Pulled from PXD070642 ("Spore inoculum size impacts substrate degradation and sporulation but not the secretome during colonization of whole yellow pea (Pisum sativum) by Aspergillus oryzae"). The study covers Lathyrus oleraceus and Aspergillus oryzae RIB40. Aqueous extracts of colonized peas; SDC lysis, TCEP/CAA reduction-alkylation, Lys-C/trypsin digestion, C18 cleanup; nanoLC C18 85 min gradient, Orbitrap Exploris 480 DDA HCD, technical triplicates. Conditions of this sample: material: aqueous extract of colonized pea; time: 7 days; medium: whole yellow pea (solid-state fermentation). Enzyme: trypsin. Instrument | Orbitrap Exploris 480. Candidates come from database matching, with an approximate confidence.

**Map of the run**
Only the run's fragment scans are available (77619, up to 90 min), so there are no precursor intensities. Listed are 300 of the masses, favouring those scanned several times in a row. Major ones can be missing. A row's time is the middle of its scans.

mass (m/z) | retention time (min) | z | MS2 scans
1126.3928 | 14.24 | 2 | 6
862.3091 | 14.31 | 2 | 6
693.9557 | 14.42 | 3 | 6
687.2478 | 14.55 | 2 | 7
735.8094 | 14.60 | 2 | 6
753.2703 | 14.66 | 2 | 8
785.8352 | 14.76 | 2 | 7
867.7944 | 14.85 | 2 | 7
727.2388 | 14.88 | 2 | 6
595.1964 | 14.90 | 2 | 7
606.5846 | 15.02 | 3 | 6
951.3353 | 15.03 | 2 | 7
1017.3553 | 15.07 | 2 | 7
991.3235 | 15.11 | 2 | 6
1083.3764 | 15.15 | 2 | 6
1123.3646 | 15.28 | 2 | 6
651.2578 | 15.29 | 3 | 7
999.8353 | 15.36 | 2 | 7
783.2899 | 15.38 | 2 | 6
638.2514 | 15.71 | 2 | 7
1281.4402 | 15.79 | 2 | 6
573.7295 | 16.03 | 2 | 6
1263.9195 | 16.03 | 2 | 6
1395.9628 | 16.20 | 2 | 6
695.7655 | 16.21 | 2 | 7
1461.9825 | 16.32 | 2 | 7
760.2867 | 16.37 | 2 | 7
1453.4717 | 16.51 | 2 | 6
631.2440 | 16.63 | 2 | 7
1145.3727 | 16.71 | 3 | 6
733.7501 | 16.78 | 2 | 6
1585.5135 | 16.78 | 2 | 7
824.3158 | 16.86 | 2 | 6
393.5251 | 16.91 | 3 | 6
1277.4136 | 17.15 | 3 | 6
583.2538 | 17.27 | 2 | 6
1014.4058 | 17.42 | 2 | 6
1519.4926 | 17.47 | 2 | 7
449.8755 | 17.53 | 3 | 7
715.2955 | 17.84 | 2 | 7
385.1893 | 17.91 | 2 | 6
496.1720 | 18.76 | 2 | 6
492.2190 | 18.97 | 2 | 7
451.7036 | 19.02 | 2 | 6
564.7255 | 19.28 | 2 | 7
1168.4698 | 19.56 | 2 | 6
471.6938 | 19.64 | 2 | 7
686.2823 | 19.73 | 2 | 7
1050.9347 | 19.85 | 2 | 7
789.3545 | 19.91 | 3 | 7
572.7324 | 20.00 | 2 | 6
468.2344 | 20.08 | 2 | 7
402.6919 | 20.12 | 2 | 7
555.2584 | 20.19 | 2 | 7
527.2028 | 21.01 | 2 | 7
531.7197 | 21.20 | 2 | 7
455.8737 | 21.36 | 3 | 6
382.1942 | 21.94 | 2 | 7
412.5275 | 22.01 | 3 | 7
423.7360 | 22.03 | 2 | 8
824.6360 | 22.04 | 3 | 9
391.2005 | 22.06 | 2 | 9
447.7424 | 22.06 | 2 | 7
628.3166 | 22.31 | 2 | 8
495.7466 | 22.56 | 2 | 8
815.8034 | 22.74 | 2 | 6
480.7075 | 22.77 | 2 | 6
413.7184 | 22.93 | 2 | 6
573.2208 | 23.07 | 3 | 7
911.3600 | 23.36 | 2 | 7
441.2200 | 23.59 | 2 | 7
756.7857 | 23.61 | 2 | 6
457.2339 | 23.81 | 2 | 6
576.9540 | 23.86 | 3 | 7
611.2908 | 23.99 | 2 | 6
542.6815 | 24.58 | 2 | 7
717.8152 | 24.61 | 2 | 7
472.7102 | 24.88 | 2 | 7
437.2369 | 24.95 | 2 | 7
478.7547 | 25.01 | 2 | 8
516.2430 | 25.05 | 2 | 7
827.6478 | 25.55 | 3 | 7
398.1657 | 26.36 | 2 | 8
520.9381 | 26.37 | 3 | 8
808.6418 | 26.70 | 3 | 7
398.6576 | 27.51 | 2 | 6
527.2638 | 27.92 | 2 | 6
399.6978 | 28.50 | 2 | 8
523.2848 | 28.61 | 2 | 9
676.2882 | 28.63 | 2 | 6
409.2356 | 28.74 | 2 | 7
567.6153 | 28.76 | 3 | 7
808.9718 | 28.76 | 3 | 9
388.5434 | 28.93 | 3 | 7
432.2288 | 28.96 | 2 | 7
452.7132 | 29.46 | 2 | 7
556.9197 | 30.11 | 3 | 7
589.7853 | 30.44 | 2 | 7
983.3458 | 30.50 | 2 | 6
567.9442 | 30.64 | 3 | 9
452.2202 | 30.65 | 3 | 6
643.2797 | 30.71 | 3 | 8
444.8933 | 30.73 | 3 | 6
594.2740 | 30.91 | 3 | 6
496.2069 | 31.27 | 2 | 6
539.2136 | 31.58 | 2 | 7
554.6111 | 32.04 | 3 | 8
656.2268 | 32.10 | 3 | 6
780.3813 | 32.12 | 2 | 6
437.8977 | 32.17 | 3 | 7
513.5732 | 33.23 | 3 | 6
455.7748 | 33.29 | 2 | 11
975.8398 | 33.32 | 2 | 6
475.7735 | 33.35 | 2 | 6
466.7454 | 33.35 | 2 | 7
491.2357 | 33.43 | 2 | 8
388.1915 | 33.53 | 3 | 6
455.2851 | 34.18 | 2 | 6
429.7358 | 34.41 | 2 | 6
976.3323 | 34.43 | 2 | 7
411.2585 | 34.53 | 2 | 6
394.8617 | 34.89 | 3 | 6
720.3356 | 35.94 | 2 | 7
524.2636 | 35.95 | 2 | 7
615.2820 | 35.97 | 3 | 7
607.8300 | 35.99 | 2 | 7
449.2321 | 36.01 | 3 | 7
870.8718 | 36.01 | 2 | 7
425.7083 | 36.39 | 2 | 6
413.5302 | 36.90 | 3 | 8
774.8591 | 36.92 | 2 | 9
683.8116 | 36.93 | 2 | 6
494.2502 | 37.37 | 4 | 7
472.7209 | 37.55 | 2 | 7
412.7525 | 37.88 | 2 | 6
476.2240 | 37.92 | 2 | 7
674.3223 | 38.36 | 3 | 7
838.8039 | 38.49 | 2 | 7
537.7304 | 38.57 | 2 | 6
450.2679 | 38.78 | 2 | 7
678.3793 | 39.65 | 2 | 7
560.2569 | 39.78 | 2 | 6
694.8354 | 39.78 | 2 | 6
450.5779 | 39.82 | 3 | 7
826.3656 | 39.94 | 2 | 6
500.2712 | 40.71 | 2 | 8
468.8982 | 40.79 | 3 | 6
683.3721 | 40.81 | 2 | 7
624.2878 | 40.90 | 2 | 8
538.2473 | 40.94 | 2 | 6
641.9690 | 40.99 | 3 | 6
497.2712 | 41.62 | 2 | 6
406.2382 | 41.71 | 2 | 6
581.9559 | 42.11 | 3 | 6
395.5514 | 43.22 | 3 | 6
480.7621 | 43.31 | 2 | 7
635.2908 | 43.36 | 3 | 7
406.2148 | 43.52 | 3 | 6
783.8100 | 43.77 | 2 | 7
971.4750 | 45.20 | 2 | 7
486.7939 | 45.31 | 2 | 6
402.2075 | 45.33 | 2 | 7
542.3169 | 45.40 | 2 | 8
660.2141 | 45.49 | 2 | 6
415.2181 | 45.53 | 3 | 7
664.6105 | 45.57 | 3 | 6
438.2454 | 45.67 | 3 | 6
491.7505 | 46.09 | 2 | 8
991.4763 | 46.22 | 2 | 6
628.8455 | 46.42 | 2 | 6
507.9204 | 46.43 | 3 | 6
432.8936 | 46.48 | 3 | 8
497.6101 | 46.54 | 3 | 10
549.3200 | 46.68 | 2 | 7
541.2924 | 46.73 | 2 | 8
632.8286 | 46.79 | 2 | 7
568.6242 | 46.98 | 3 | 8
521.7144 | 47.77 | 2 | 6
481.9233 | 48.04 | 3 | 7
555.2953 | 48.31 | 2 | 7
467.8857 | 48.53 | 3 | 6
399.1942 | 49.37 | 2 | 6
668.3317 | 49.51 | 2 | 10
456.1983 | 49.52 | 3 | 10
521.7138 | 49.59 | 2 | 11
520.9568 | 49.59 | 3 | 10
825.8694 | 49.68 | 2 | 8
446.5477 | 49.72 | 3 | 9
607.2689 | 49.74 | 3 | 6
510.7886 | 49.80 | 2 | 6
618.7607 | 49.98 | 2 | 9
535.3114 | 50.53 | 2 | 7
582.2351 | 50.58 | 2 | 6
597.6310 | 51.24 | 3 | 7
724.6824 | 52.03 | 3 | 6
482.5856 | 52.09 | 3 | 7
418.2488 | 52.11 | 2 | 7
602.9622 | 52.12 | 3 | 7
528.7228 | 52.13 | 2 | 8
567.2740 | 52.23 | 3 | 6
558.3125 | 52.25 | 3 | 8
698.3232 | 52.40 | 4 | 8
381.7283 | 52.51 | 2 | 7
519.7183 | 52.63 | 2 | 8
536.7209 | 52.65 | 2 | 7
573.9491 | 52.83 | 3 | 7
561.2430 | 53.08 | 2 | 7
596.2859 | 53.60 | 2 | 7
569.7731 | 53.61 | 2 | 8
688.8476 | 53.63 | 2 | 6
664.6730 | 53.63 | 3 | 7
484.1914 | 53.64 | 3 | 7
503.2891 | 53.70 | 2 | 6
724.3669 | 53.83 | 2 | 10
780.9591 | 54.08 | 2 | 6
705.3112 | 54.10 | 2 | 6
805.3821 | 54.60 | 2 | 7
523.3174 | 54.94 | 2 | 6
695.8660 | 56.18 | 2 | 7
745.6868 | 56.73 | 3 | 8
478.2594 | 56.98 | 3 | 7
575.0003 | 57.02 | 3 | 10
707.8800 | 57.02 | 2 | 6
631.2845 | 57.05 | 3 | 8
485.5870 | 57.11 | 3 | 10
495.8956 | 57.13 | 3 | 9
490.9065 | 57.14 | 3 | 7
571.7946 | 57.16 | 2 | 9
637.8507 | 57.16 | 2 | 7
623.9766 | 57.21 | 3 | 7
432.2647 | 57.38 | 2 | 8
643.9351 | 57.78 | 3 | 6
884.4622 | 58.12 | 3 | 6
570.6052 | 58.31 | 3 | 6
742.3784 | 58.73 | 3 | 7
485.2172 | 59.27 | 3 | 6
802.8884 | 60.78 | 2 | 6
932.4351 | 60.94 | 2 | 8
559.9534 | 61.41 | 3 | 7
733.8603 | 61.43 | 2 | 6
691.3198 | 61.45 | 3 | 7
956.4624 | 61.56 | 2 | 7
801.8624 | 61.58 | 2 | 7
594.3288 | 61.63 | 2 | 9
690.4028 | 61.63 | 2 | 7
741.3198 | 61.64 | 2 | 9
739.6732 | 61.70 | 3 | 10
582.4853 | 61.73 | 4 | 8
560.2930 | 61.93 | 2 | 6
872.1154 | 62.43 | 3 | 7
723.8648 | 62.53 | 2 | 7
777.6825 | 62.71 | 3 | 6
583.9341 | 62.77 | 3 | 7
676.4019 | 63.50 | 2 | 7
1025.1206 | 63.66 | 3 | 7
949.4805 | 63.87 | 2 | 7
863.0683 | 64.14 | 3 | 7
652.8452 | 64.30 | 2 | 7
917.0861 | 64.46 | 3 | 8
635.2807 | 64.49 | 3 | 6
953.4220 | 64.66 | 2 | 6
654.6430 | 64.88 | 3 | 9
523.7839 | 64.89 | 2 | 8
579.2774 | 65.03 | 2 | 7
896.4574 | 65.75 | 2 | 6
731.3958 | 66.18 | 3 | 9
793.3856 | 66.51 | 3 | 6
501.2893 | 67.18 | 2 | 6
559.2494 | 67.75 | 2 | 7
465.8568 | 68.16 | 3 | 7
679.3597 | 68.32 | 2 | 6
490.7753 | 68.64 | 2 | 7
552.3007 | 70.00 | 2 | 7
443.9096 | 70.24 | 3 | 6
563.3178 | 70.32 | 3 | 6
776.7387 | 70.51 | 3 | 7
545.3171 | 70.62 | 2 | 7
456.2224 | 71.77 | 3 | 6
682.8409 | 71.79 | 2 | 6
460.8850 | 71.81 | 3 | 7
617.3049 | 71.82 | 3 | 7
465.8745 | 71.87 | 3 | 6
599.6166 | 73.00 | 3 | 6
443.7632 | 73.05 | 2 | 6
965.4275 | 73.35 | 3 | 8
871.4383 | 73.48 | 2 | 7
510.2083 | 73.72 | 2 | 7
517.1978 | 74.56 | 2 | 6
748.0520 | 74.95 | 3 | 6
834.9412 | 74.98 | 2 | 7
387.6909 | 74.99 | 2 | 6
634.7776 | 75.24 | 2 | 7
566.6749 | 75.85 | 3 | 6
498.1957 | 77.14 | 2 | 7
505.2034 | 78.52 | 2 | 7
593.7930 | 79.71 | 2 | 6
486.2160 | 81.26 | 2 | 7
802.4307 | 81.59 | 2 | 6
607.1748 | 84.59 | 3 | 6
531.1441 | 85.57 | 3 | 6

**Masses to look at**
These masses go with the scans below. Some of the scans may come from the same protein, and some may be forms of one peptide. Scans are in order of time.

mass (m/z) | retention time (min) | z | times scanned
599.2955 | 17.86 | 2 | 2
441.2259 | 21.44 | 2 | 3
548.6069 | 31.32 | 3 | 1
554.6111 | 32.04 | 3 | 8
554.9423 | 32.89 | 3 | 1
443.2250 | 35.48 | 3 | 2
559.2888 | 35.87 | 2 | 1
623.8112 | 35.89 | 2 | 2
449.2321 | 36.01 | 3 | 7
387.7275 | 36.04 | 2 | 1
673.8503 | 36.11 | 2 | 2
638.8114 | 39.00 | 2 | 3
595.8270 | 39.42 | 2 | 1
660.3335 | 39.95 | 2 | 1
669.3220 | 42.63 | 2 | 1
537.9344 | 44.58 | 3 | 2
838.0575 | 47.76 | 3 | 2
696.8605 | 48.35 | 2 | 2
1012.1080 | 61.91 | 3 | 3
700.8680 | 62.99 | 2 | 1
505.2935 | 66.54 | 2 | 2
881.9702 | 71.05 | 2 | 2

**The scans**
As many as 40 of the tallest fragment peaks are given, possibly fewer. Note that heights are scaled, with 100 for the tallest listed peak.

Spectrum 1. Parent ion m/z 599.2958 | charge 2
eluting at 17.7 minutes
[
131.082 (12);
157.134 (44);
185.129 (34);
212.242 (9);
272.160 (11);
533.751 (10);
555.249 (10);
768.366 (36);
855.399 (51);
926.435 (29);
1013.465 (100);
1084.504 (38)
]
Proposed sequence: IASASSNYQTR
ID confidence: near certain, 99%
Source protein: DNA, SC003 (AO090003000935, Q2UK66)
Fragment ions:
768.366: y6
855.399: y7
926.435: y8
1013.465: y9
1084.504: y10
185.129: b2
272.160: b3
533.751: y10-H2O++
157.134: a2

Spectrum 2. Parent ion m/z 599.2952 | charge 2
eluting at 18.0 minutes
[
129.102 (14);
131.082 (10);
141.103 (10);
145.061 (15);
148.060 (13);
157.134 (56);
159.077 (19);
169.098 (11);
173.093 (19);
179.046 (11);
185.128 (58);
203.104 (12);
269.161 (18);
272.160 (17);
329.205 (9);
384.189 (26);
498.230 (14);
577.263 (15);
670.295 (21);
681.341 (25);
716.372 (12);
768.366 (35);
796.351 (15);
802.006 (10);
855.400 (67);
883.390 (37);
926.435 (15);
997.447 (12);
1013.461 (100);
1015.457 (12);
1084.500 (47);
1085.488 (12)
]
Same precursor as scan 1 and at about the same time. Recurring here: scan 1's b2, b3, y6, y7, y8, y9 and y10.
Proposed sequence: IASASSNYQTR
ID confidence: near certain, 99%
Source protein: DNA, SC003 (AO090003000935, Q2UK66)
Fragment ions:
681.341: y5
768.366: y6
855.400: y7
926.435: y8
1013.461: y9
1084.500: y10
185.128: b2
272.160: b3
498.230: y9-H2O++
157.134: a2
131.082: int(AS-CO)
159.077: int(AS)

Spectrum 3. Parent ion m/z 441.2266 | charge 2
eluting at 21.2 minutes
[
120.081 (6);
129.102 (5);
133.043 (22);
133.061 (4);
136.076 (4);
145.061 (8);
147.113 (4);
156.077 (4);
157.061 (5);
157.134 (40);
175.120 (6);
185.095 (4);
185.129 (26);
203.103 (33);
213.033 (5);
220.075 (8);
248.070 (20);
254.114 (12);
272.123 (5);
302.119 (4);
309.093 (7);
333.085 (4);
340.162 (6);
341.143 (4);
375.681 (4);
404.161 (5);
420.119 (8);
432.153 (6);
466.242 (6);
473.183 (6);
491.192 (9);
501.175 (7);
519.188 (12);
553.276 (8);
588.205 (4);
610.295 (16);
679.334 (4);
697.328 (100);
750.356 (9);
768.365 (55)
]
Proposed sequence: IASGSSGFR
ID confidence: near certain, 99%
Source protein: DNA, SC003 (AO090003000935, Q2UK66)
Fragment ions:
175.120: y1
466.242: y4
553.276: y5
610.295: y6
697.328: y7
768.365: y8
185.129: b2
340.162: y7-H2O++
750.356: y8-H2O
375.681: y8-H2O++
157.134: a2
145.061: int(SG)
120.081: imm F

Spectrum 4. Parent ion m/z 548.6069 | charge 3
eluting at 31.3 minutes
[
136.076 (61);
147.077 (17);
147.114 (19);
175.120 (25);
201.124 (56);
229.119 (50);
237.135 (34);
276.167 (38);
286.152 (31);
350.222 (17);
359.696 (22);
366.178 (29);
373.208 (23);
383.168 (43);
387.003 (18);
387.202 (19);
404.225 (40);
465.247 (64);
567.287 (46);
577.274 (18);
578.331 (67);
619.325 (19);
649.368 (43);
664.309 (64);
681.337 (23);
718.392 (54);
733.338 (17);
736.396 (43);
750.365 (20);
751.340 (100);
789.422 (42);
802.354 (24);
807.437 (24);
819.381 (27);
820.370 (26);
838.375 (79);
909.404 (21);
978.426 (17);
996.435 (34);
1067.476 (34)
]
Proposed sequence: VEVHIASASS[Dehydrated]NYQTR
ID confidence: likely, 70%
Also possible: VEVHIASAS[Dehydrated]SNYQTR [long shot, 20%]
Same sequence; the site is what is uncertain.
Source protein: DNA, SC003 (AO090003000935, Q2UK66)
Fragment ions for the leading candidate:
175.120: y1
276.167: y2
404.225: y3
567.287: y4
681.337: y5
229.119: b2
465.247: b4
578.331: b5
649.368: b6
736.396: b7
807.437: b8
387.202: y3-NH3
664.309: y5-NH3
819.381: y7-H2O
978.426: y9-NH3
718.392: b7-H2O
359.696: b7-H2O++
789.422: b8-H2O
201.124: a2
237.135: int(VH)
350.222: int(VHI)
366.178: int(EVH)
136.076: imm Y

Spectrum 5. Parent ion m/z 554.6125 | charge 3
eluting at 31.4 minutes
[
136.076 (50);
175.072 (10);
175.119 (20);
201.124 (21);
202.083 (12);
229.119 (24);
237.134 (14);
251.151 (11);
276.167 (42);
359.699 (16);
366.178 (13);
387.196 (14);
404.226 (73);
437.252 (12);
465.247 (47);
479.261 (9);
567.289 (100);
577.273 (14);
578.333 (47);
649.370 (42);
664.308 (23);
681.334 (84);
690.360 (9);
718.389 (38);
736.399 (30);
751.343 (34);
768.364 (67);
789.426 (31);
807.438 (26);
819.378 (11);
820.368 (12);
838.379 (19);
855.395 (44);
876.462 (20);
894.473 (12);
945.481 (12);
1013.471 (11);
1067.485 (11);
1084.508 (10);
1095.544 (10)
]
Compared with scan 1, the neutral mass is about 464.24 Da heavier. Recurring here: that scan's y6, y7, y9 and y10. Moved by the same mass: scan 1's b2 to 649.370 (b6 here), b3 to 736.399 (b7 here).
Proposed sequence: VEVHIASASSNYQTR
ID confidence: near certain, 99%
Source protein: DNA, SC003 (AO090003000935, Q2UK66)
Fragment ions:
175.119: y1
276.167: y2
404.226: y3
567.289: y4
681.334: y5
768.364: y6
855.395: y7
1013.471: y9
1084.508: y10
229.119: b2
465.247: b4
578.333: b5
649.370: b6
736.399: b7
807.438: b8
894.473: b9
1095.544: b11
387.196: y3-NH3
664.308: y5-NH3
751.343: y6-NH3
838.379: y7-NH3
1067.485: y10-NH3
718.389: b7-H2O
359.699: b7-H2O++
789.426: b8-H2O
876.462: b9-H2O
201.124: a2
437.252: a4
175.072: int(SS)
202.083: int(SN)
237.134: int(VH)
251.151: int(HI)
366.178: int(EVH)
479.261: int(EVHI)
136.076: imm Y

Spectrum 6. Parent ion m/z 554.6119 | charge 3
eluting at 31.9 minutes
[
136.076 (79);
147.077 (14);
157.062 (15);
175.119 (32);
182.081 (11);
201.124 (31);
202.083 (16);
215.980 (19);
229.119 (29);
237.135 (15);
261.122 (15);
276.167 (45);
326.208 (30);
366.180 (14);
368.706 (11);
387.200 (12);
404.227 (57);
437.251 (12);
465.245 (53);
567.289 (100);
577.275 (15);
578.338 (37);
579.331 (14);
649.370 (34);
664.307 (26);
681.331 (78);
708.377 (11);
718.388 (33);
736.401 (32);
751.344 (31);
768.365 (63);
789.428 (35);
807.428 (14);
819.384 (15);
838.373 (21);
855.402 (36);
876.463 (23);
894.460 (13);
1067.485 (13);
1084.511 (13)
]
The same precursor as scan 5 and at about the same time. Shared peaks include scan 5's y1, y2, y3, y4, y5, y6, y7 and y10.
Proposed sequence: VEVHIASASSNYQTR
ID confidence: near certain, 99%
Source protein: DNA, SC003 (AO090003000935, Q2UK66)
Fragment ions:
175.119: y1
276.167: y2
404.227: y3
567.289: y4
681.331: y5
768.365: y6
855.402: y7
1084.511: y10
229.119: b2
465.245: b4
578.338: b5
649.370: b6
736.401: b7
368.706: b7++
807.428: b8
894.460: b9
387.200: y3-NH3
664.307: y5-NH3
751.344: y6-NH3
838.373: y7-NH3
1067.485: y10-NH3
718.388: b7-H2O
789.428: b8-H2O
876.463: b9-H2O
201.124: a2
437.251: a4
202.083: int(SN)
237.135: int(VH)
366.180: int(EVH)
136.076: imm Y

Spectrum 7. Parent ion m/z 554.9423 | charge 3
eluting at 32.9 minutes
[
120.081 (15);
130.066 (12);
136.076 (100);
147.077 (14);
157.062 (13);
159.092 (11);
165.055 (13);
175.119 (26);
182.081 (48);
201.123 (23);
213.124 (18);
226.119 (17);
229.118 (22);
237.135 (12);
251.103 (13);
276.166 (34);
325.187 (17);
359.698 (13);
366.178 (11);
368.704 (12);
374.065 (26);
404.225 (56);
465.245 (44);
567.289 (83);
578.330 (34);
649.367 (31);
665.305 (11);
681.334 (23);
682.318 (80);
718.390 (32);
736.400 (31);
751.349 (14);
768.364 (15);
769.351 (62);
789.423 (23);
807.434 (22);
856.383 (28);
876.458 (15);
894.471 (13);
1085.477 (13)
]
Against scan 5, this peptide measures about 0.99 Da heavier. The peaks in common include that scan's b6, b7, b8, b9, y1, y2, y3 and y4. Shifted by that mass: that scan's y5 to 682.318, y6 to 769.351, y7 to 856.383, y10 to 1085.477.
Proposed sequence: VEVHIASASSN[Deamidated]YQTR
ID confidence: very likely, 95%
Source protein: DNA, SC003 (AO090003000935, Q2UK66)
Fragment ions:
175.119: y1
276.166: y2
404.225: y3
567.289: y4
682.318: y5
769.351: y6
856.383: y7
1085.477: y10
229.118: b2
465.245: b4
578.330: b5
649.367: b6
325.187: b6++
736.400: b7
368.704: b7++
807.434: b8
894.471: b9
718.390: b7-H2O
359.698: b7-H2O++
789.423: b8-H2O
876.458: b9-H2O
201.123: a2
237.135: int(VH)
366.178: int(EVH)
136.076: imm Y

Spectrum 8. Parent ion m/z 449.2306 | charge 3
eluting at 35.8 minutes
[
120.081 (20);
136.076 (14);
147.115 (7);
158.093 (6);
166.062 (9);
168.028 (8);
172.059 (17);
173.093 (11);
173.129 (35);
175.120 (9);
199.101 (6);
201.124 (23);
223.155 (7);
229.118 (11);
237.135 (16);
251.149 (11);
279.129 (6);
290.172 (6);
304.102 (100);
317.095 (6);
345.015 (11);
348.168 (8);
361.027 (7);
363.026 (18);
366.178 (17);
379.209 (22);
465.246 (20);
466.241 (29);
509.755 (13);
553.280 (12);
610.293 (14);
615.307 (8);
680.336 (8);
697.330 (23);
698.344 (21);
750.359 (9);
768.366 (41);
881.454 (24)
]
Against scan 3, the neutral mass is about 464.23 Da heavier. Shared peaks include scan 3's y1, y4, y5, y6, y7 and y8.
Proposed sequence: VEVHIASGSSGFR
ID confidence: near certain, 99%
Source protein: DNA, SC003 (AO090003000935, Q2UK66)
Fragment ions:
175.120: y1
379.209: y3
466.241: y4
553.280: y5
610.293: y6
697.330: y7
768.366: y8
881.454: y9
509.755: y10++
229.118: b2
465.246: b4
158.093: y1-NH3
750.359: y8-H2O
615.307: y12-NH3++
201.124: a2
223.155: int(HI-CO)
237.135: int(VH)
251.149: int(HI)
348.168: int(EVH-H2O)
366.178: int(EVH)
120.081: imm F

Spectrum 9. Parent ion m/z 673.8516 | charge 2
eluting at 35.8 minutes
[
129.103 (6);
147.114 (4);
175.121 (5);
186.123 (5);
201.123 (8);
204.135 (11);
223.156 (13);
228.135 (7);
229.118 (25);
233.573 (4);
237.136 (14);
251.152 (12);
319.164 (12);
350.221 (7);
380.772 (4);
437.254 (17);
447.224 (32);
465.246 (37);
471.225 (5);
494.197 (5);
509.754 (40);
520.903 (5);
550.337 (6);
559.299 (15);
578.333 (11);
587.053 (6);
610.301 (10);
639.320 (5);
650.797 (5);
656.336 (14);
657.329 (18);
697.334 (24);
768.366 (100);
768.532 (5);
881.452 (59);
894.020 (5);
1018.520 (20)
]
Proposed sequence: VEVHIASGSSGFR picked at isotope +1
ID confidence: near certain, 99%
Source protein: DNA, SC003 (AO090003000935, Q2UK66)
Fragment ions:
175.121: y1
610.301: y6
697.334: y7
768.366: y8
881.452: y9
1018.520: y10
509.754: y10++
559.299: y11++
229.118: b2
465.246: b4
578.333: b5
201.123: a2
437.254: a4
550.337: a5
223.156: int(HI-CO)
237.136: int(VH)
251.152: int(HI)
350.221: int(VHI)

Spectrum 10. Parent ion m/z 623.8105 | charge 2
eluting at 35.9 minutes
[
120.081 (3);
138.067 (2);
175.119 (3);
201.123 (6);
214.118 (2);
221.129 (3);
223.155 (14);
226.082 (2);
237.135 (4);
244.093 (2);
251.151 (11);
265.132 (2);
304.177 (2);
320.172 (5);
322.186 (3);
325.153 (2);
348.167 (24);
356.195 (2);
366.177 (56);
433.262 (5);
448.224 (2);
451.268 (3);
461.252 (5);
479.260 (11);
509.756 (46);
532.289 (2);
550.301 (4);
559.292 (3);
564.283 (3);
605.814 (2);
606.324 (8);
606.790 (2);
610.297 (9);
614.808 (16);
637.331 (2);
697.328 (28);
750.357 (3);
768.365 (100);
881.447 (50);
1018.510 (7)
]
Compared with scan 8, this peptide measures about 99.06 Da lighter. Shared peaks include scan 8's y1, y6, y7, y8, y9 and y10++. Moved by the same mass: that scan's b4 to 366.177 (b3 here).
Proposed sequence: EVHIASGSSGFR
ID confidence: near certain, 99%
Source protein: DNA, SC003 (AO090003000935, Q2UK66)
Fragment ions:
175.119: y1
322.186: y2
610.297: y6
697.328: y7
768.365: y8
881.447: y9
1018.510: y10
509.756: y10++
559.292: y11++
366.177: b3
479.260: b4
550.301: b5
637.331: b6
304.177: y2-H2O
750.357: y8-H2O
348.167: b3-H2O
461.252: b4-H2O
532.289: b5-H2O
201.123: a2
451.268: a4
614.808: prec-H2O++
223.155: int(HI-CO)
237.135: int(VH)
251.151: int(HI)
120.081: imm F

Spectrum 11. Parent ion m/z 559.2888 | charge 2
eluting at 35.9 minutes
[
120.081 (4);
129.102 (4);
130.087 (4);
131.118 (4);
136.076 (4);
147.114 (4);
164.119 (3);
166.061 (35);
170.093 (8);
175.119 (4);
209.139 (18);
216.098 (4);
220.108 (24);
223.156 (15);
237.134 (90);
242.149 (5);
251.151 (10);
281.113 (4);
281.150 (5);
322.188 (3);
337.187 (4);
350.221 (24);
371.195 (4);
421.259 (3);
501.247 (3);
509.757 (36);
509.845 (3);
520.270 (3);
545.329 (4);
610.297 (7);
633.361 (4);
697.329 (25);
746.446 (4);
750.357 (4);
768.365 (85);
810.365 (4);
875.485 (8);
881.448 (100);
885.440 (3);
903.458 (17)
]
Compared with scan 10, the neutral mass is about 129.04 Da lighter. Recurring here: that scan's y1, y2, y6, y7, y8, y9 and y10++. Moved by the same mass: scan 10's b3 to 237.134 (b2 here), b4 to 350.221 (b3 here), b5 to 421.259 (b4 here).
Proposed sequence: VHIASGSSGFR
ID confidence: near certain, 99%
Source protein: DNA, SC003 (AO090003000935, Q2UK66)
Fragment ions:
175.119: y1
322.188: y2
610.297: y6
697.329: y7
768.365: y8
881.448: y9
509.757: y10++
237.134: b2
350.221: b3
421.259: b4
750.357: y8-H2O
501.247: y10-NH3++
209.139: a2
216.098: int(ASG)
223.156: int(HI-CO)
251.151: int(HI)
120.081: imm F

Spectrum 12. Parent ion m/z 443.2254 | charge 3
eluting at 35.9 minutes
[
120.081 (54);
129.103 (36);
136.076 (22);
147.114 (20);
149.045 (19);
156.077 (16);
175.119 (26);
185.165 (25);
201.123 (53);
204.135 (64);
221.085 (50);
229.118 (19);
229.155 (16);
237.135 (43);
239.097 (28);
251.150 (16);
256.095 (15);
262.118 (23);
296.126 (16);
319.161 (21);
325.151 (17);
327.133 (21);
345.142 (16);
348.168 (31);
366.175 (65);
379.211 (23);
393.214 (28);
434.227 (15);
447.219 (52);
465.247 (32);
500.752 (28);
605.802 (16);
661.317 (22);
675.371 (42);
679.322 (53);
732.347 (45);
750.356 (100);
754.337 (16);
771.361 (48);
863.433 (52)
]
Proposed sequence: VEVHIASGS[Dehydrated]SGFR
ID confidence: long shot, 30%
Also possible: VEVHIAS[Dehydrated]GSSGFR [long shot, 30%]; VEVHIASGSS[Dehydrated]GFR [long shot, 30%]
Same sequence; the site is what is uncertain.
Source protein: DNA, SC003 (AO090003000935, Q2UK66)
Fragment ions for the leading candidate:
175.119: y1
379.211: y3
679.322: y7
750.356: y8
863.433: y9
500.752: y10++
229.118: b2
465.247: b4
732.347: y8-H2O
605.802: y12-H2O++
201.123: a2
237.135: int(VH)
251.150: int(HI)
348.168: int(EVH-H2O)
366.175: int(EVH)
120.081: imm F

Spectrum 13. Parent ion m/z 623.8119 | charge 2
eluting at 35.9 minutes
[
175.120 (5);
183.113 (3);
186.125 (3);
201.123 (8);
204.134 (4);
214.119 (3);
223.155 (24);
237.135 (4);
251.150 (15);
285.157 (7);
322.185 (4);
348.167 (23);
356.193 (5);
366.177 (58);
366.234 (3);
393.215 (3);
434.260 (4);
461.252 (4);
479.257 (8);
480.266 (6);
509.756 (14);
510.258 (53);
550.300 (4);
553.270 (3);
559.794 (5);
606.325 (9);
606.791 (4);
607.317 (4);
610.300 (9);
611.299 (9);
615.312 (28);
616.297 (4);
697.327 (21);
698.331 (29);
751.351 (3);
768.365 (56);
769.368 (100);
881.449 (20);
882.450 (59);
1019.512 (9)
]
Same precursor as scan 10 and at about the same time. Shared peaks include scan 10's b5, y1, y2, y6, y7, y8, y9 and y10++.
Proposed sequence: EVHIASGSSGFR
ID confidence: near certain, 99%
Source protein: DNA, SC003 (AO090003000935, Q2UK66)
Fragment ions:
175.120: y1
322.185: y2
553.270: y5
610.300: y6
697.327: y7
768.365: y8
881.449: y9
509.756: y10++
366.177: b3
479.257: b4
550.300: b5
348.167: b3-H2O
461.252: b4-H2O
201.123: a2

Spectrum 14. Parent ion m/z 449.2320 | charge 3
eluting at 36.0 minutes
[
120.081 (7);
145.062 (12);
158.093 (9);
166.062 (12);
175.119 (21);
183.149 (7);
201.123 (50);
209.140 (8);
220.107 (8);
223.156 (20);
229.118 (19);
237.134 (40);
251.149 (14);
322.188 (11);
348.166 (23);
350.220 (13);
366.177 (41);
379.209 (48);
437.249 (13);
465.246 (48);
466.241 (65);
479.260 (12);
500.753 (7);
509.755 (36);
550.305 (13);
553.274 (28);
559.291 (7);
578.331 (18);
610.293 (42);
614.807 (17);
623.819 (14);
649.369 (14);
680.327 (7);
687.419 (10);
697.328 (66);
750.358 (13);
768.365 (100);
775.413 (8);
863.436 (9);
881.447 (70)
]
Same precursor as scan 8 and at about the same time. The peaks in common include scan 8's y3, y4, y5, y6, y7, y8, y9 and y10++.
Proposed sequence: VEVHIASGSSGFR
ID confidence: near certain, 99%
Source protein: DNA, SC003 (AO090003000935, Q2UK66)
Fragment ions:
175.119: y1
322.188: y2
379.209: y3
466.241: y4
553.274: y5
610.293: y6
697.328: y7
768.365: y8
881.447: y9
509.755: y10++
559.291: y11++
623.819: y12++
229.118: b2
465.246: b4
578.331: b5
649.369: b6
158.093: y1-NH3
750.358: y8-H2O
863.436: y9-H2O
500.753: y10-H2O++
614.807: y12-H2O++
775.413: b8-H2O
201.123: a2
437.249: a4
145.062: int(SG)
209.140: int(VH-CO)
223.156: int(HI-CO)
237.134: int(VH)
251.149: int(HI)
348.166: int(EVH-H2O)
350.220: int(VHI)
366.177: int(EVH)
479.260: int(EVHI)
120.081: imm F

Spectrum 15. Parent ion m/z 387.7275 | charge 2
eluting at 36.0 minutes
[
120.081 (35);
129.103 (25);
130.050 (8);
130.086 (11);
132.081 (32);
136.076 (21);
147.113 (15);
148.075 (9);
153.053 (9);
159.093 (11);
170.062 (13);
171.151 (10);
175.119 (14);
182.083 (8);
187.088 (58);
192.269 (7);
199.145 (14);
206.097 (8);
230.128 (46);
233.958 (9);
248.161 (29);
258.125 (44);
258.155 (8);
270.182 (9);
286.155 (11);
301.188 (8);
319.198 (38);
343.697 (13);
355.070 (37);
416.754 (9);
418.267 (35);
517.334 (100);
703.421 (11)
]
Proposed sequence: AWVVATK
ID confidence: near certain, 99%
Source protein: Probable beta-galactosidase B (lacB, Q2U6P1)
Fragment ions:
147.113: y1
248.161: y2
319.198: y3
418.267: y4
517.334: y5
703.421: y6
258.125: b2
129.103: y1-H2O
130.086: y1-NH3
301.188: y3-H2O
343.697: y6-NH3++
230.128: a2
171.151: int(VV-CO)
199.145: int(VV)
270.182: int(VVA)
286.155: int(WV)
159.093: imm W

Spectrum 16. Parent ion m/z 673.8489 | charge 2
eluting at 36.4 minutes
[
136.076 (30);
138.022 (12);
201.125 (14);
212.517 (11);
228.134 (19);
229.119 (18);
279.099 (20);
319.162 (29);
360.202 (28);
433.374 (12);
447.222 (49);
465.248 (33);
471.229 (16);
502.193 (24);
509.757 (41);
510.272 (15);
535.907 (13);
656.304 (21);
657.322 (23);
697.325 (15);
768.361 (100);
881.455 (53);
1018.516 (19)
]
Proposed sequence: VEVHIASGSSGFR picked at isotope +1
ID confidence: very likely, 90%
Source protein: DNA, SC003 (AO090003000935, Q2UK66)
Fragment ions:
697.325: y7
768.361: y8
881.455: y9
1018.516: y10
509.757: y10++
229.119: b2
465.248: b4
201.125: a2

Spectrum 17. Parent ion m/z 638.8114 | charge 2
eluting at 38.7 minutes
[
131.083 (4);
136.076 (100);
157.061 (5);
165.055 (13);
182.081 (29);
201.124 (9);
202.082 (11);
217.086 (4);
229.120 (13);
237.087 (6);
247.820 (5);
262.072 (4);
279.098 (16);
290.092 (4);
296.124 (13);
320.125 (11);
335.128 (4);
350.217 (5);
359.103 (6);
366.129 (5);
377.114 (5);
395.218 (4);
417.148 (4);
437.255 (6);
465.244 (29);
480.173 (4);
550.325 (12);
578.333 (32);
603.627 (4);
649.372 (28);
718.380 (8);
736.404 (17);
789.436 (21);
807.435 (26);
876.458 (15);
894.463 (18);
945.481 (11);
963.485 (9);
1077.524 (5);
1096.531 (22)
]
Relative to scan 6, this peptide measures about 385.21 Da lighter. The peaks in common include scan 6's b2, b4, b5, b6, b7, b8 and b9. Shifted by that mass: that scan's y4 to 182.081 (y1 here), y5 to 296.124 (y2 here).
Proposed sequence: VEVHIASASSNY
ID confidence: near certain, 99%
Source protein: DNA, SC003 (AO090003000935, Q2UK66)
Fragment ions:
182.081: y1
296.124: y2
229.120: b2
465.244: b4
578.333: b5
649.372: b6
736.404: b7
807.435: b8
894.463: b9
279.098: y2-NH3
366.129: y3-NH3
718.380: b7-H2O
789.436: b8-H2O
395.218: b8-H2O++
876.458: b9-H2O
963.485: b10-H2O
1077.524: b11-H2O
201.124: a2
202.082: int(SN)
350.217: int(VHI)
136.076: imm Y

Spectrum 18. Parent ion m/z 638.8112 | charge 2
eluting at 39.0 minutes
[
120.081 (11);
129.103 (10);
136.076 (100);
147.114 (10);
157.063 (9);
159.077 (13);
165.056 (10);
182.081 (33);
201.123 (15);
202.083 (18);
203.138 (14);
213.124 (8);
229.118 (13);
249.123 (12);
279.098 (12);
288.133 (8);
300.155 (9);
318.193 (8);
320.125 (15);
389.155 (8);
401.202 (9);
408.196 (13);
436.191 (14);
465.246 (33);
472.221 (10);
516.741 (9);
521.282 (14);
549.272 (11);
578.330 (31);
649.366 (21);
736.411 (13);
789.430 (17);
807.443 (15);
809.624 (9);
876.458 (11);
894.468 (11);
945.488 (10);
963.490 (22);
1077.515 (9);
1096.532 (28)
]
Same precursor as scan 17 and at about the same time. Shared peaks include that scan's b2, b4, b5, b6, b8, b9 and y1.
Proposed sequence: VEVHIASASSNY
ID confidence: near certain, 99%
Source protein: DNA, SC003 (AO090003000935, Q2UK66)
Fragment ions:
182.081: y1
229.118: b2
465.246: b4
578.330: b5
649.366: b6
807.443: b8
894.468: b9
279.098: y2-NH3
789.430: b8-H2O
876.458: b9-H2O
963.490: b10-H2O
201.123: a2
159.077: int(AS)
202.083: int(SN)
136.076: imm Y

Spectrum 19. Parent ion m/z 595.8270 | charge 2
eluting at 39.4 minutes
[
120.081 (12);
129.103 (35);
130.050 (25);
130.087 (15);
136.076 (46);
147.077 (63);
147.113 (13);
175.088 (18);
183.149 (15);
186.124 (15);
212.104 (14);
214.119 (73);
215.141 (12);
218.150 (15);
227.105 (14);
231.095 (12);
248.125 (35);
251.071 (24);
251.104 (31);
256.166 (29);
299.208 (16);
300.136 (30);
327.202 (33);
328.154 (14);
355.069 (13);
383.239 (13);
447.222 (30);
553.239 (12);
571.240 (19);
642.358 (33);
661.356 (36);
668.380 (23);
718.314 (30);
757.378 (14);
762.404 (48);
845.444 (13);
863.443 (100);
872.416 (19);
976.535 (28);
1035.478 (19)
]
Proposed sequence: GGVITTTLGGDAK picked at isotope +1
ID confidence: near certain, 99%
Source protein: Probable beta-galactosidase B (lacB, Q2U6P1)
Fragment ions:
147.113: y1
218.150: y2
447.222: y5
661.356: y7
762.404: y8
863.443: y9
976.535: y10
214.119: b3
327.202: b4
129.103: y1-H2O
130.087: y1-NH3
845.444: y9-H2O
186.124: a3
299.208: a4

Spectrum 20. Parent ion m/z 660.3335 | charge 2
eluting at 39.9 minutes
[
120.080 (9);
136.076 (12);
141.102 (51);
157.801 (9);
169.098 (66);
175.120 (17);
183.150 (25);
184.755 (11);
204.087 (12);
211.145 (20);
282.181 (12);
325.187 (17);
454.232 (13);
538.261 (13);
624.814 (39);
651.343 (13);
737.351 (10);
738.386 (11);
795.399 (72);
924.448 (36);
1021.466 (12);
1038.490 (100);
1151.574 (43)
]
Proposed sequence: APLNEGSLYAER
ID confidence: near certain, 99%
Source protein: Probable beta-galactosidase B (lacB, Q2U6P1)
Fragment ions:
175.120: y1
538.261: y4
651.343: y5
738.386: y6
795.399: y7
924.448: y8
1038.490: y9
1151.574: y10
624.814: y11++
169.098: b2
282.181: b3
1021.466: y9-NH3
141.102: a2
183.150: int(PL-CO)
211.145: int(PL)
325.187: int(PLN)
454.232: int(PLNE)
136.076: imm Y

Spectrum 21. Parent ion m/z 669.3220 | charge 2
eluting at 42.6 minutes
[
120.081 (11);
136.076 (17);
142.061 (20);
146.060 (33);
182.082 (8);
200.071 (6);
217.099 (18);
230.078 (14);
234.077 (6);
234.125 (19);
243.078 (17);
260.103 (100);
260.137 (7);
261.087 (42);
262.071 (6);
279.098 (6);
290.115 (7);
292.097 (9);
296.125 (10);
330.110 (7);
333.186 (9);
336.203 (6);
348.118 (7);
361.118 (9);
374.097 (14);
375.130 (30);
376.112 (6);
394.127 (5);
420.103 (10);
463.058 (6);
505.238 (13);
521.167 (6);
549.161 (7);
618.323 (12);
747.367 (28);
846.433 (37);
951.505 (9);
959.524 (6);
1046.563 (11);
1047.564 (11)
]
Proposed sequence: SGM[Oxidation]SLVELGDGTR
ID confidence: near certain, 99%
Source protein: Probable beta-galactosidase B (lacB, Q2U6P1)
Fragment ions:
333.186: y3
505.238: y5
618.323: y6
747.367: y7
846.433: y8
959.524: y9
1046.563: y10
292.097: b3
361.118: b4-H2O
230.078: int(GDG)
1047.564: y10 M+1

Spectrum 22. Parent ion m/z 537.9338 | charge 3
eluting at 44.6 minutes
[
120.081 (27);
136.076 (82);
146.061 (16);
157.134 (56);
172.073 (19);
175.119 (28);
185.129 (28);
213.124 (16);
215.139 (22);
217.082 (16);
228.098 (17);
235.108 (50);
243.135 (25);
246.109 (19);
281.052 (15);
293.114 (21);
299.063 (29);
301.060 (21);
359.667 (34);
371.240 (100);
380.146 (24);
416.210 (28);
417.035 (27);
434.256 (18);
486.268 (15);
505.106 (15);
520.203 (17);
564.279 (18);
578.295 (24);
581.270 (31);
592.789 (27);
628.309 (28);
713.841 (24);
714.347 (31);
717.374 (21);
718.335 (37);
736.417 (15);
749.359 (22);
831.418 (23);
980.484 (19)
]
Proposed sequence: LAGNAGFEDHLDPVR picked at isotope +1
ID confidence: near certain, 99%
Source protein: Probable beta-galactosidase B (lacB, Q2U6P1)
Fragment ions:
175.119: y1
371.240: y3
486.268: y4
736.417: y6
980.484: y8
564.279: y9++
592.789: y10++
628.309: y11++
713.841: y13++
749.359: y14++
185.129: b2
157.134: a2
120.081: imm F
714.347: y13++ M+1

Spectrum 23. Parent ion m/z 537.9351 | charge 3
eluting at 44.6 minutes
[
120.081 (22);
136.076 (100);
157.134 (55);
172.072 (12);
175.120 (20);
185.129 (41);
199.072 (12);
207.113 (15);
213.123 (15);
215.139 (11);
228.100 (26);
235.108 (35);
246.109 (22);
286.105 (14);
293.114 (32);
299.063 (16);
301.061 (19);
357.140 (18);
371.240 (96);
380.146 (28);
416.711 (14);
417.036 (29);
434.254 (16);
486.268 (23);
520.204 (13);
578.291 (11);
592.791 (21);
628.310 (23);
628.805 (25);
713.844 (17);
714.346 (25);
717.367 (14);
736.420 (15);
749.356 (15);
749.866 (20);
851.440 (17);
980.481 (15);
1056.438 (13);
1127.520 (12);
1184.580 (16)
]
Proposed sequence: LAGNAGFEDHLDPVR picked at isotope +1
ID confidence: near certain, 99%
Source protein: Probable beta-galactosidase B (lacB, Q2U6P1)
Fragment ions:
175.120: y1
371.240: y3
486.268: y4
736.420: y6
851.440: y7
980.481: y8
1184.580: y10
592.791: y10++
628.310: y11++
713.844: y13++
749.356: y14++
185.129: b2
157.134: a2
172.072: int(GN)
120.081: imm F
714.346: y13++ M+1

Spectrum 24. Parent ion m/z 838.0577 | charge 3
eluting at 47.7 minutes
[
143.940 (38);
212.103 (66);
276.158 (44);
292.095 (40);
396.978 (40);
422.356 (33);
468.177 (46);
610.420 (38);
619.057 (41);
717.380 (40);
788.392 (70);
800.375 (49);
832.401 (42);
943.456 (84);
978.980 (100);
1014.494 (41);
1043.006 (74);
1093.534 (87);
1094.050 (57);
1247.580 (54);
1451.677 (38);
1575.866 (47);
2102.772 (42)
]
Proposed sequence: NPDTGAAFYVTQHEYTPSGTVEK
ID confidence: very likely, 90%
Source protein: Probable beta-galactosidase B (lacB, Q2U6P1)
Fragment ions:
276.158: y2
717.380: y7
1247.580: y11
788.392: y14++
943.456: y16++
978.980: y17++
1014.494: y18++
1043.006: y19++
1093.534: y20++
212.103: b2
468.177: b5-NH3
832.401: prec-NH3+++

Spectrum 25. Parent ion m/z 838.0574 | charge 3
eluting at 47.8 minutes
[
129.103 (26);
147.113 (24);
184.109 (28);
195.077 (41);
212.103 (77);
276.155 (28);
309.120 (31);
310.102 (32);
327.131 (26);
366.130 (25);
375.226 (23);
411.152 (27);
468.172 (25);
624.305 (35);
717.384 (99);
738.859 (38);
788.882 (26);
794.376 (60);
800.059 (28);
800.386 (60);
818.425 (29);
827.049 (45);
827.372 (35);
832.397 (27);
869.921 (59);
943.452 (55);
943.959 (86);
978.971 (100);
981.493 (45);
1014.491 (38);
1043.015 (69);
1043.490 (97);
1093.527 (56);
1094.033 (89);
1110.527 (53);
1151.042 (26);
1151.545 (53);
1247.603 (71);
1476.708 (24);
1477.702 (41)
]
The same precursor as scan 24 and at about the same time. The peaks in common include that scan's y2, y7, y11, y16++, y17++, y18++, y19++ and y20++.
Proposed sequence: NPDTGAAFYVTQHEYTPSGTVEK
ID confidence: near certain, 99%
Source protein: Probable beta-galactosidase B (lacB, Q2U6P1)
Fragment ions:
147.113: y1
276.155: y2
375.226: y3
717.384: y7
818.425: y8
981.493: y9
1110.527: y10
1247.603: y11
624.305: y11++
1476.708: y13
738.859: y13++
869.921: y15++
943.452: y16++
978.971: y17++
1014.491: y18++
1043.015: y19++
1093.527: y20++
1151.042: y21++
212.103: b2
327.131: b3
129.103: y1-H2O
195.077: b2-NH3
309.120: b3-H2O
310.102: b3-NH3
411.152: b4-NH3
468.172: b5-NH3
184.109: a2
832.397: prec-NH3+++
943.959: y16++ M+1
1094.033: y20++ M+1
1151.545: y21++ M+1
1477.702: y13 M+1

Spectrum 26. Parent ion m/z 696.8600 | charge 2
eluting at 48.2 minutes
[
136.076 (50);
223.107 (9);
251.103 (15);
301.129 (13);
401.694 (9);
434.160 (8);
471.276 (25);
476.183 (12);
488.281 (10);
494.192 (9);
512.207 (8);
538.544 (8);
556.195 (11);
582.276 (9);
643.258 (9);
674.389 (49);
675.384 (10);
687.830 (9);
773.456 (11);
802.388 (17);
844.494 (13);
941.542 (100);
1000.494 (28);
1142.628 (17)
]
Proposed sequence: YSSNPAVSVAELR
ID confidence: near certain, 99%
Source protein: Probable beta-galactosidase B (lacB, Q2U6P1)
Fragment ions:
488.281: y4
674.389: y6
773.456: y7
844.494: y8
941.542: y9
471.276: y9++
1142.628: y11
251.103: b2
434.160: b4-H2O
223.107: a2
136.076: imm Y

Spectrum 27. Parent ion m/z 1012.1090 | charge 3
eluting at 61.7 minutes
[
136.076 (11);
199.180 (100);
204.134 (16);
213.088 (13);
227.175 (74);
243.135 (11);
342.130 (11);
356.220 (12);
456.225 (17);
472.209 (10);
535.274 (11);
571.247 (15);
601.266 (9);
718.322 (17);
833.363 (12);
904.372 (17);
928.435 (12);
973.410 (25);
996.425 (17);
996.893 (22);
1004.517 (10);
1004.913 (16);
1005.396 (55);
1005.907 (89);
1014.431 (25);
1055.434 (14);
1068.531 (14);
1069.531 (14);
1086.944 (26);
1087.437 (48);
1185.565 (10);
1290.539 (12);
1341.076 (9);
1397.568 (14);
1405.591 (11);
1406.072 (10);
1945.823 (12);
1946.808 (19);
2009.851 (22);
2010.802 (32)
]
Proposed sequence: ILETGTTFYPEDNGVW[Dioxidation]QM[Oxidation]ADFDHDGK
ID confidence: toss-up, 40%
Source protein: DNA, SC003 (AO090003000935, Q2UK66), if the peptide is right
Fragment ions:
204.134: y2
456.225: y4
571.247: y5
718.322: y6
833.363: y7
904.372: y8
1397.568: y11
1004.913: y17++
227.175: b2
356.220: b3
199.180: a2
342.130: int(PED)
136.076: imm Y

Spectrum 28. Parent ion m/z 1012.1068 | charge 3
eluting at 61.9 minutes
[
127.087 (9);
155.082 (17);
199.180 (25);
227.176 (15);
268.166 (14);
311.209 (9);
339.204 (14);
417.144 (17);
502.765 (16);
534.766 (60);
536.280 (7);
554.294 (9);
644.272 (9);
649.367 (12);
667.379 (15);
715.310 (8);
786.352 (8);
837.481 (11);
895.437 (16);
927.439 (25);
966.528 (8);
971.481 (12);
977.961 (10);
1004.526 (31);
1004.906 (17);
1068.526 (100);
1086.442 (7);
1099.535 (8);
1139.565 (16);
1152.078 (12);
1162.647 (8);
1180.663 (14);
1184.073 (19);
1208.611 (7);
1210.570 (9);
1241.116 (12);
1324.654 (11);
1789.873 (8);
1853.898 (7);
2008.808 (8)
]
Proposed sequence: ILETGTTFYPEDNGVW[Dioxidation]QM[Oxidation]ADFDHDGK
ID confidence: long shot, 25%
Source protein: DNA, SC003 (AO090003000935, Q2UK66), if the peptide is right
Fragment ions:
2008.808: y17
1004.906: y17++
1086.442: y18++
227.176: b2
199.180: a2

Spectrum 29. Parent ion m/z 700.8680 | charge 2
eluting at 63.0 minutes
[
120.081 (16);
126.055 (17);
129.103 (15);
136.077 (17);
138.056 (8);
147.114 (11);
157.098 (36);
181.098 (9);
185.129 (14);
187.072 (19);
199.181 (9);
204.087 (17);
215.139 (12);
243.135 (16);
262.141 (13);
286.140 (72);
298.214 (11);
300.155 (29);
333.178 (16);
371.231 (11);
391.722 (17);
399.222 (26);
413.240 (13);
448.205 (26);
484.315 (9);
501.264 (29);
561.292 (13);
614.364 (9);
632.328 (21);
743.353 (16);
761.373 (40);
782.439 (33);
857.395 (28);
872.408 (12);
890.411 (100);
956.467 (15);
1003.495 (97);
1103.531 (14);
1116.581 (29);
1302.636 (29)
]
Proposed sequence: ALLFVNGYQYGR
ID confidence: very likely, 90%
Source protein: Probable beta-galactosidase B (lacB, Q2U6P1)
Fragment ions:
743.353: y6
857.395: y7
956.467: y8
1103.531: y9
185.129: b2
298.214: b3
120.081: imm F
136.077: imm Y

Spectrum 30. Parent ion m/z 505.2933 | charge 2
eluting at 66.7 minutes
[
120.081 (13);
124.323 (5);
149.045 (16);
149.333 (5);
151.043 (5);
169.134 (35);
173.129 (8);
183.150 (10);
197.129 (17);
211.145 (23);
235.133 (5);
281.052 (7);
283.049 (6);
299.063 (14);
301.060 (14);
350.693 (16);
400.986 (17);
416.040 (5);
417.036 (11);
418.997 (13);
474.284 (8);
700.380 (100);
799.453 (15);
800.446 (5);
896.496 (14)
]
Proposed sequence: IPVPELWR
ID confidence: near certain, 98%
Source protein: Probable beta-galactosidase B (lacB, Q2U6P1)
Fragment ions:
474.284: y3
700.380: y5
350.693: y5++
799.453: y6
896.496: y7
211.145: b2
183.150: a2
169.134: int(PV-CO)
197.129: int(PV)

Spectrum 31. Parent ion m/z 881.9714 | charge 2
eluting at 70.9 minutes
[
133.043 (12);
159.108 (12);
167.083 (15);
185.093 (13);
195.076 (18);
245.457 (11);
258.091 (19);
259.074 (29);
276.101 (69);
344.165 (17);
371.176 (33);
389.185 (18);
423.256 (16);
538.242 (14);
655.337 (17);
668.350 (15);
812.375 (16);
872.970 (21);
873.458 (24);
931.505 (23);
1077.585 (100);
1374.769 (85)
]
Proposed sequence: QM[Oxidation]IPSIPTEDLVYIK
ID confidence: very likely, 85%
Source protein: DNA, SC003 (AO090003000935, Q2UK66)
Fragment ions:
423.256: y3
1077.585: y9
1374.769: y12
276.101: b2
389.185: b3
258.091: b2-H2O
259.074: b2-NH3
371.176: b3-H2O
668.350: b6-H2O
872.970: prec-H2O++
873.458: prec-NH3++
167.083: int(PS-H2O)
185.093: int(PS)

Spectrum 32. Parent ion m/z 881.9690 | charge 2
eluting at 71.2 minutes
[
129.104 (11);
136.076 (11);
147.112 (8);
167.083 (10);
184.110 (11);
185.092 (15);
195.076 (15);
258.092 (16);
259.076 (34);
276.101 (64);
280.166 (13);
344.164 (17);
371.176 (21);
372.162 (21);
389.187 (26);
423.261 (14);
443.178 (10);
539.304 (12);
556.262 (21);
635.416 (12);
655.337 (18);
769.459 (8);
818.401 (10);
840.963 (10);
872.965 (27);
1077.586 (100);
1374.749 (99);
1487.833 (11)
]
Same precursor as scan 31 and at about the same time. Recurring here: that scan's b2, b3, y3, y9 and y12.
Proposed sequence: QM[Oxidation]IPSIPTEDLVYIK
ID confidence: very likely, 90%
Source protein: DNA, SC003 (AO090003000935, Q2UK66)
Fragment ions:
147.112: y1
423.261: y3
635.416: y5
1077.586: y9
539.304: y9++
1374.749: y12
1487.833: y13
276.101: b2
389.187: b3
258.092: b2-H2O
259.076: b2-NH3
371.176: b3-H2O
372.162: b3-NH3
872.965: prec-H2O++
167.083: int(PS-H2O)
185.092: int(PS)
443.178: int(PTED)
556.262: int(PTEDL)
136.076: imm Y

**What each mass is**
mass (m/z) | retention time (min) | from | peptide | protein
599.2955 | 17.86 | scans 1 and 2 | IASASSNYQTR | DNA, SC003 (Q2UK66)
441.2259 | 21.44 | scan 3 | IASGSSGFR | DNA, SC003 (Q2UK66)
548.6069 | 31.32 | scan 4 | VEVHIASASS[Dehydrated]NYQTR (site uncertain) | DNA, SC003 (Q2UK66)
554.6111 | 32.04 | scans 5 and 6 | VEVHIASASSNYQTR | DNA, SC003 (Q2UK66)
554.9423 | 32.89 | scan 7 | VEVHIASASSN[Deamidated]YQTR | DNA, SC003 (Q2UK66)
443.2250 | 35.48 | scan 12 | VEVHIASGS[Dehydrated]SGFR (site uncertain) | DNA, SC003 (Q2UK66)
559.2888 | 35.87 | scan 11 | VHIASGSSGFR | DNA, SC003 (Q2UK66)
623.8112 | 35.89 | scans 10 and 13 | EVHIASGSSGFR | DNA, SC003 (Q2UK66)
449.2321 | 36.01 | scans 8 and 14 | VEVHIASGSSGFR | DNA, SC003 (Q2UK66)
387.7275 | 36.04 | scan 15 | AWVVATK | lacB
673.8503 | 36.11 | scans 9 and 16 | VEVHIASGSSGFR picked at isotope +1 | DNA, SC003 (Q2UK66)
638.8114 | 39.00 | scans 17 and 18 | VEVHIASASSNY | DNA, SC003 (Q2UK66)
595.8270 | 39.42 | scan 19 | GGVITTTLGGDAK picked at isotope +1 | lacB
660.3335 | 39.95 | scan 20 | APLNEGSLYAER | lacB
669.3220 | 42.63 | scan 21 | SGM[Oxidation]SLVELGDGTR | lacB
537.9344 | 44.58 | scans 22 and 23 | LAGNAGFEDHLDPVR picked at isotope +1 | lacB
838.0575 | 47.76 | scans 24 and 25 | NPDTGAAFYVTQHEYTPSGTVEK | lacB
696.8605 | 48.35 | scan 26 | YSSNPAVSVAELR | lacB
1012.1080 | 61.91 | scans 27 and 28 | ILETGTTFYPEDNGVW[Dioxidation]QM[Oxidation]ADFDHDGK (only a guess) | DNA, SC003 (Q2UK66), if the peptide is right
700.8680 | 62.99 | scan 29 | ALLFVNGYQYGR | lacB
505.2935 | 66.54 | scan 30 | IPVPELWR | lacB
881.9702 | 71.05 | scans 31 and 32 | QM[Oxidation]IPSIPTEDLVYIK | DNA, SC003 (Q2UK66)

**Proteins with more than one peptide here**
- Scans 1, 2, 3, 4, 5, 6, 7, 8, 9, 10, 11, 12, 13, 14, 16, 17, 18, 31 and 32: 8 peptides of DNA, SC003 (AO090003000935, Q2UK66). These scans cover residues 52-66, 75-87 and 131-145 of its 308 residues. Scans 27 and 28 may belong here too.
- Scans 15, 19, 20, 21, 22, 23, 24, 25, 26, 29 and 30: 9 peptides of Probable beta-galactosidase B (lacB, Q2U6P1). These scans cover residues 66-73, 416-451, 560-572, 656-668, 696-702, 837-863 and 936-947 of its 1022 residues.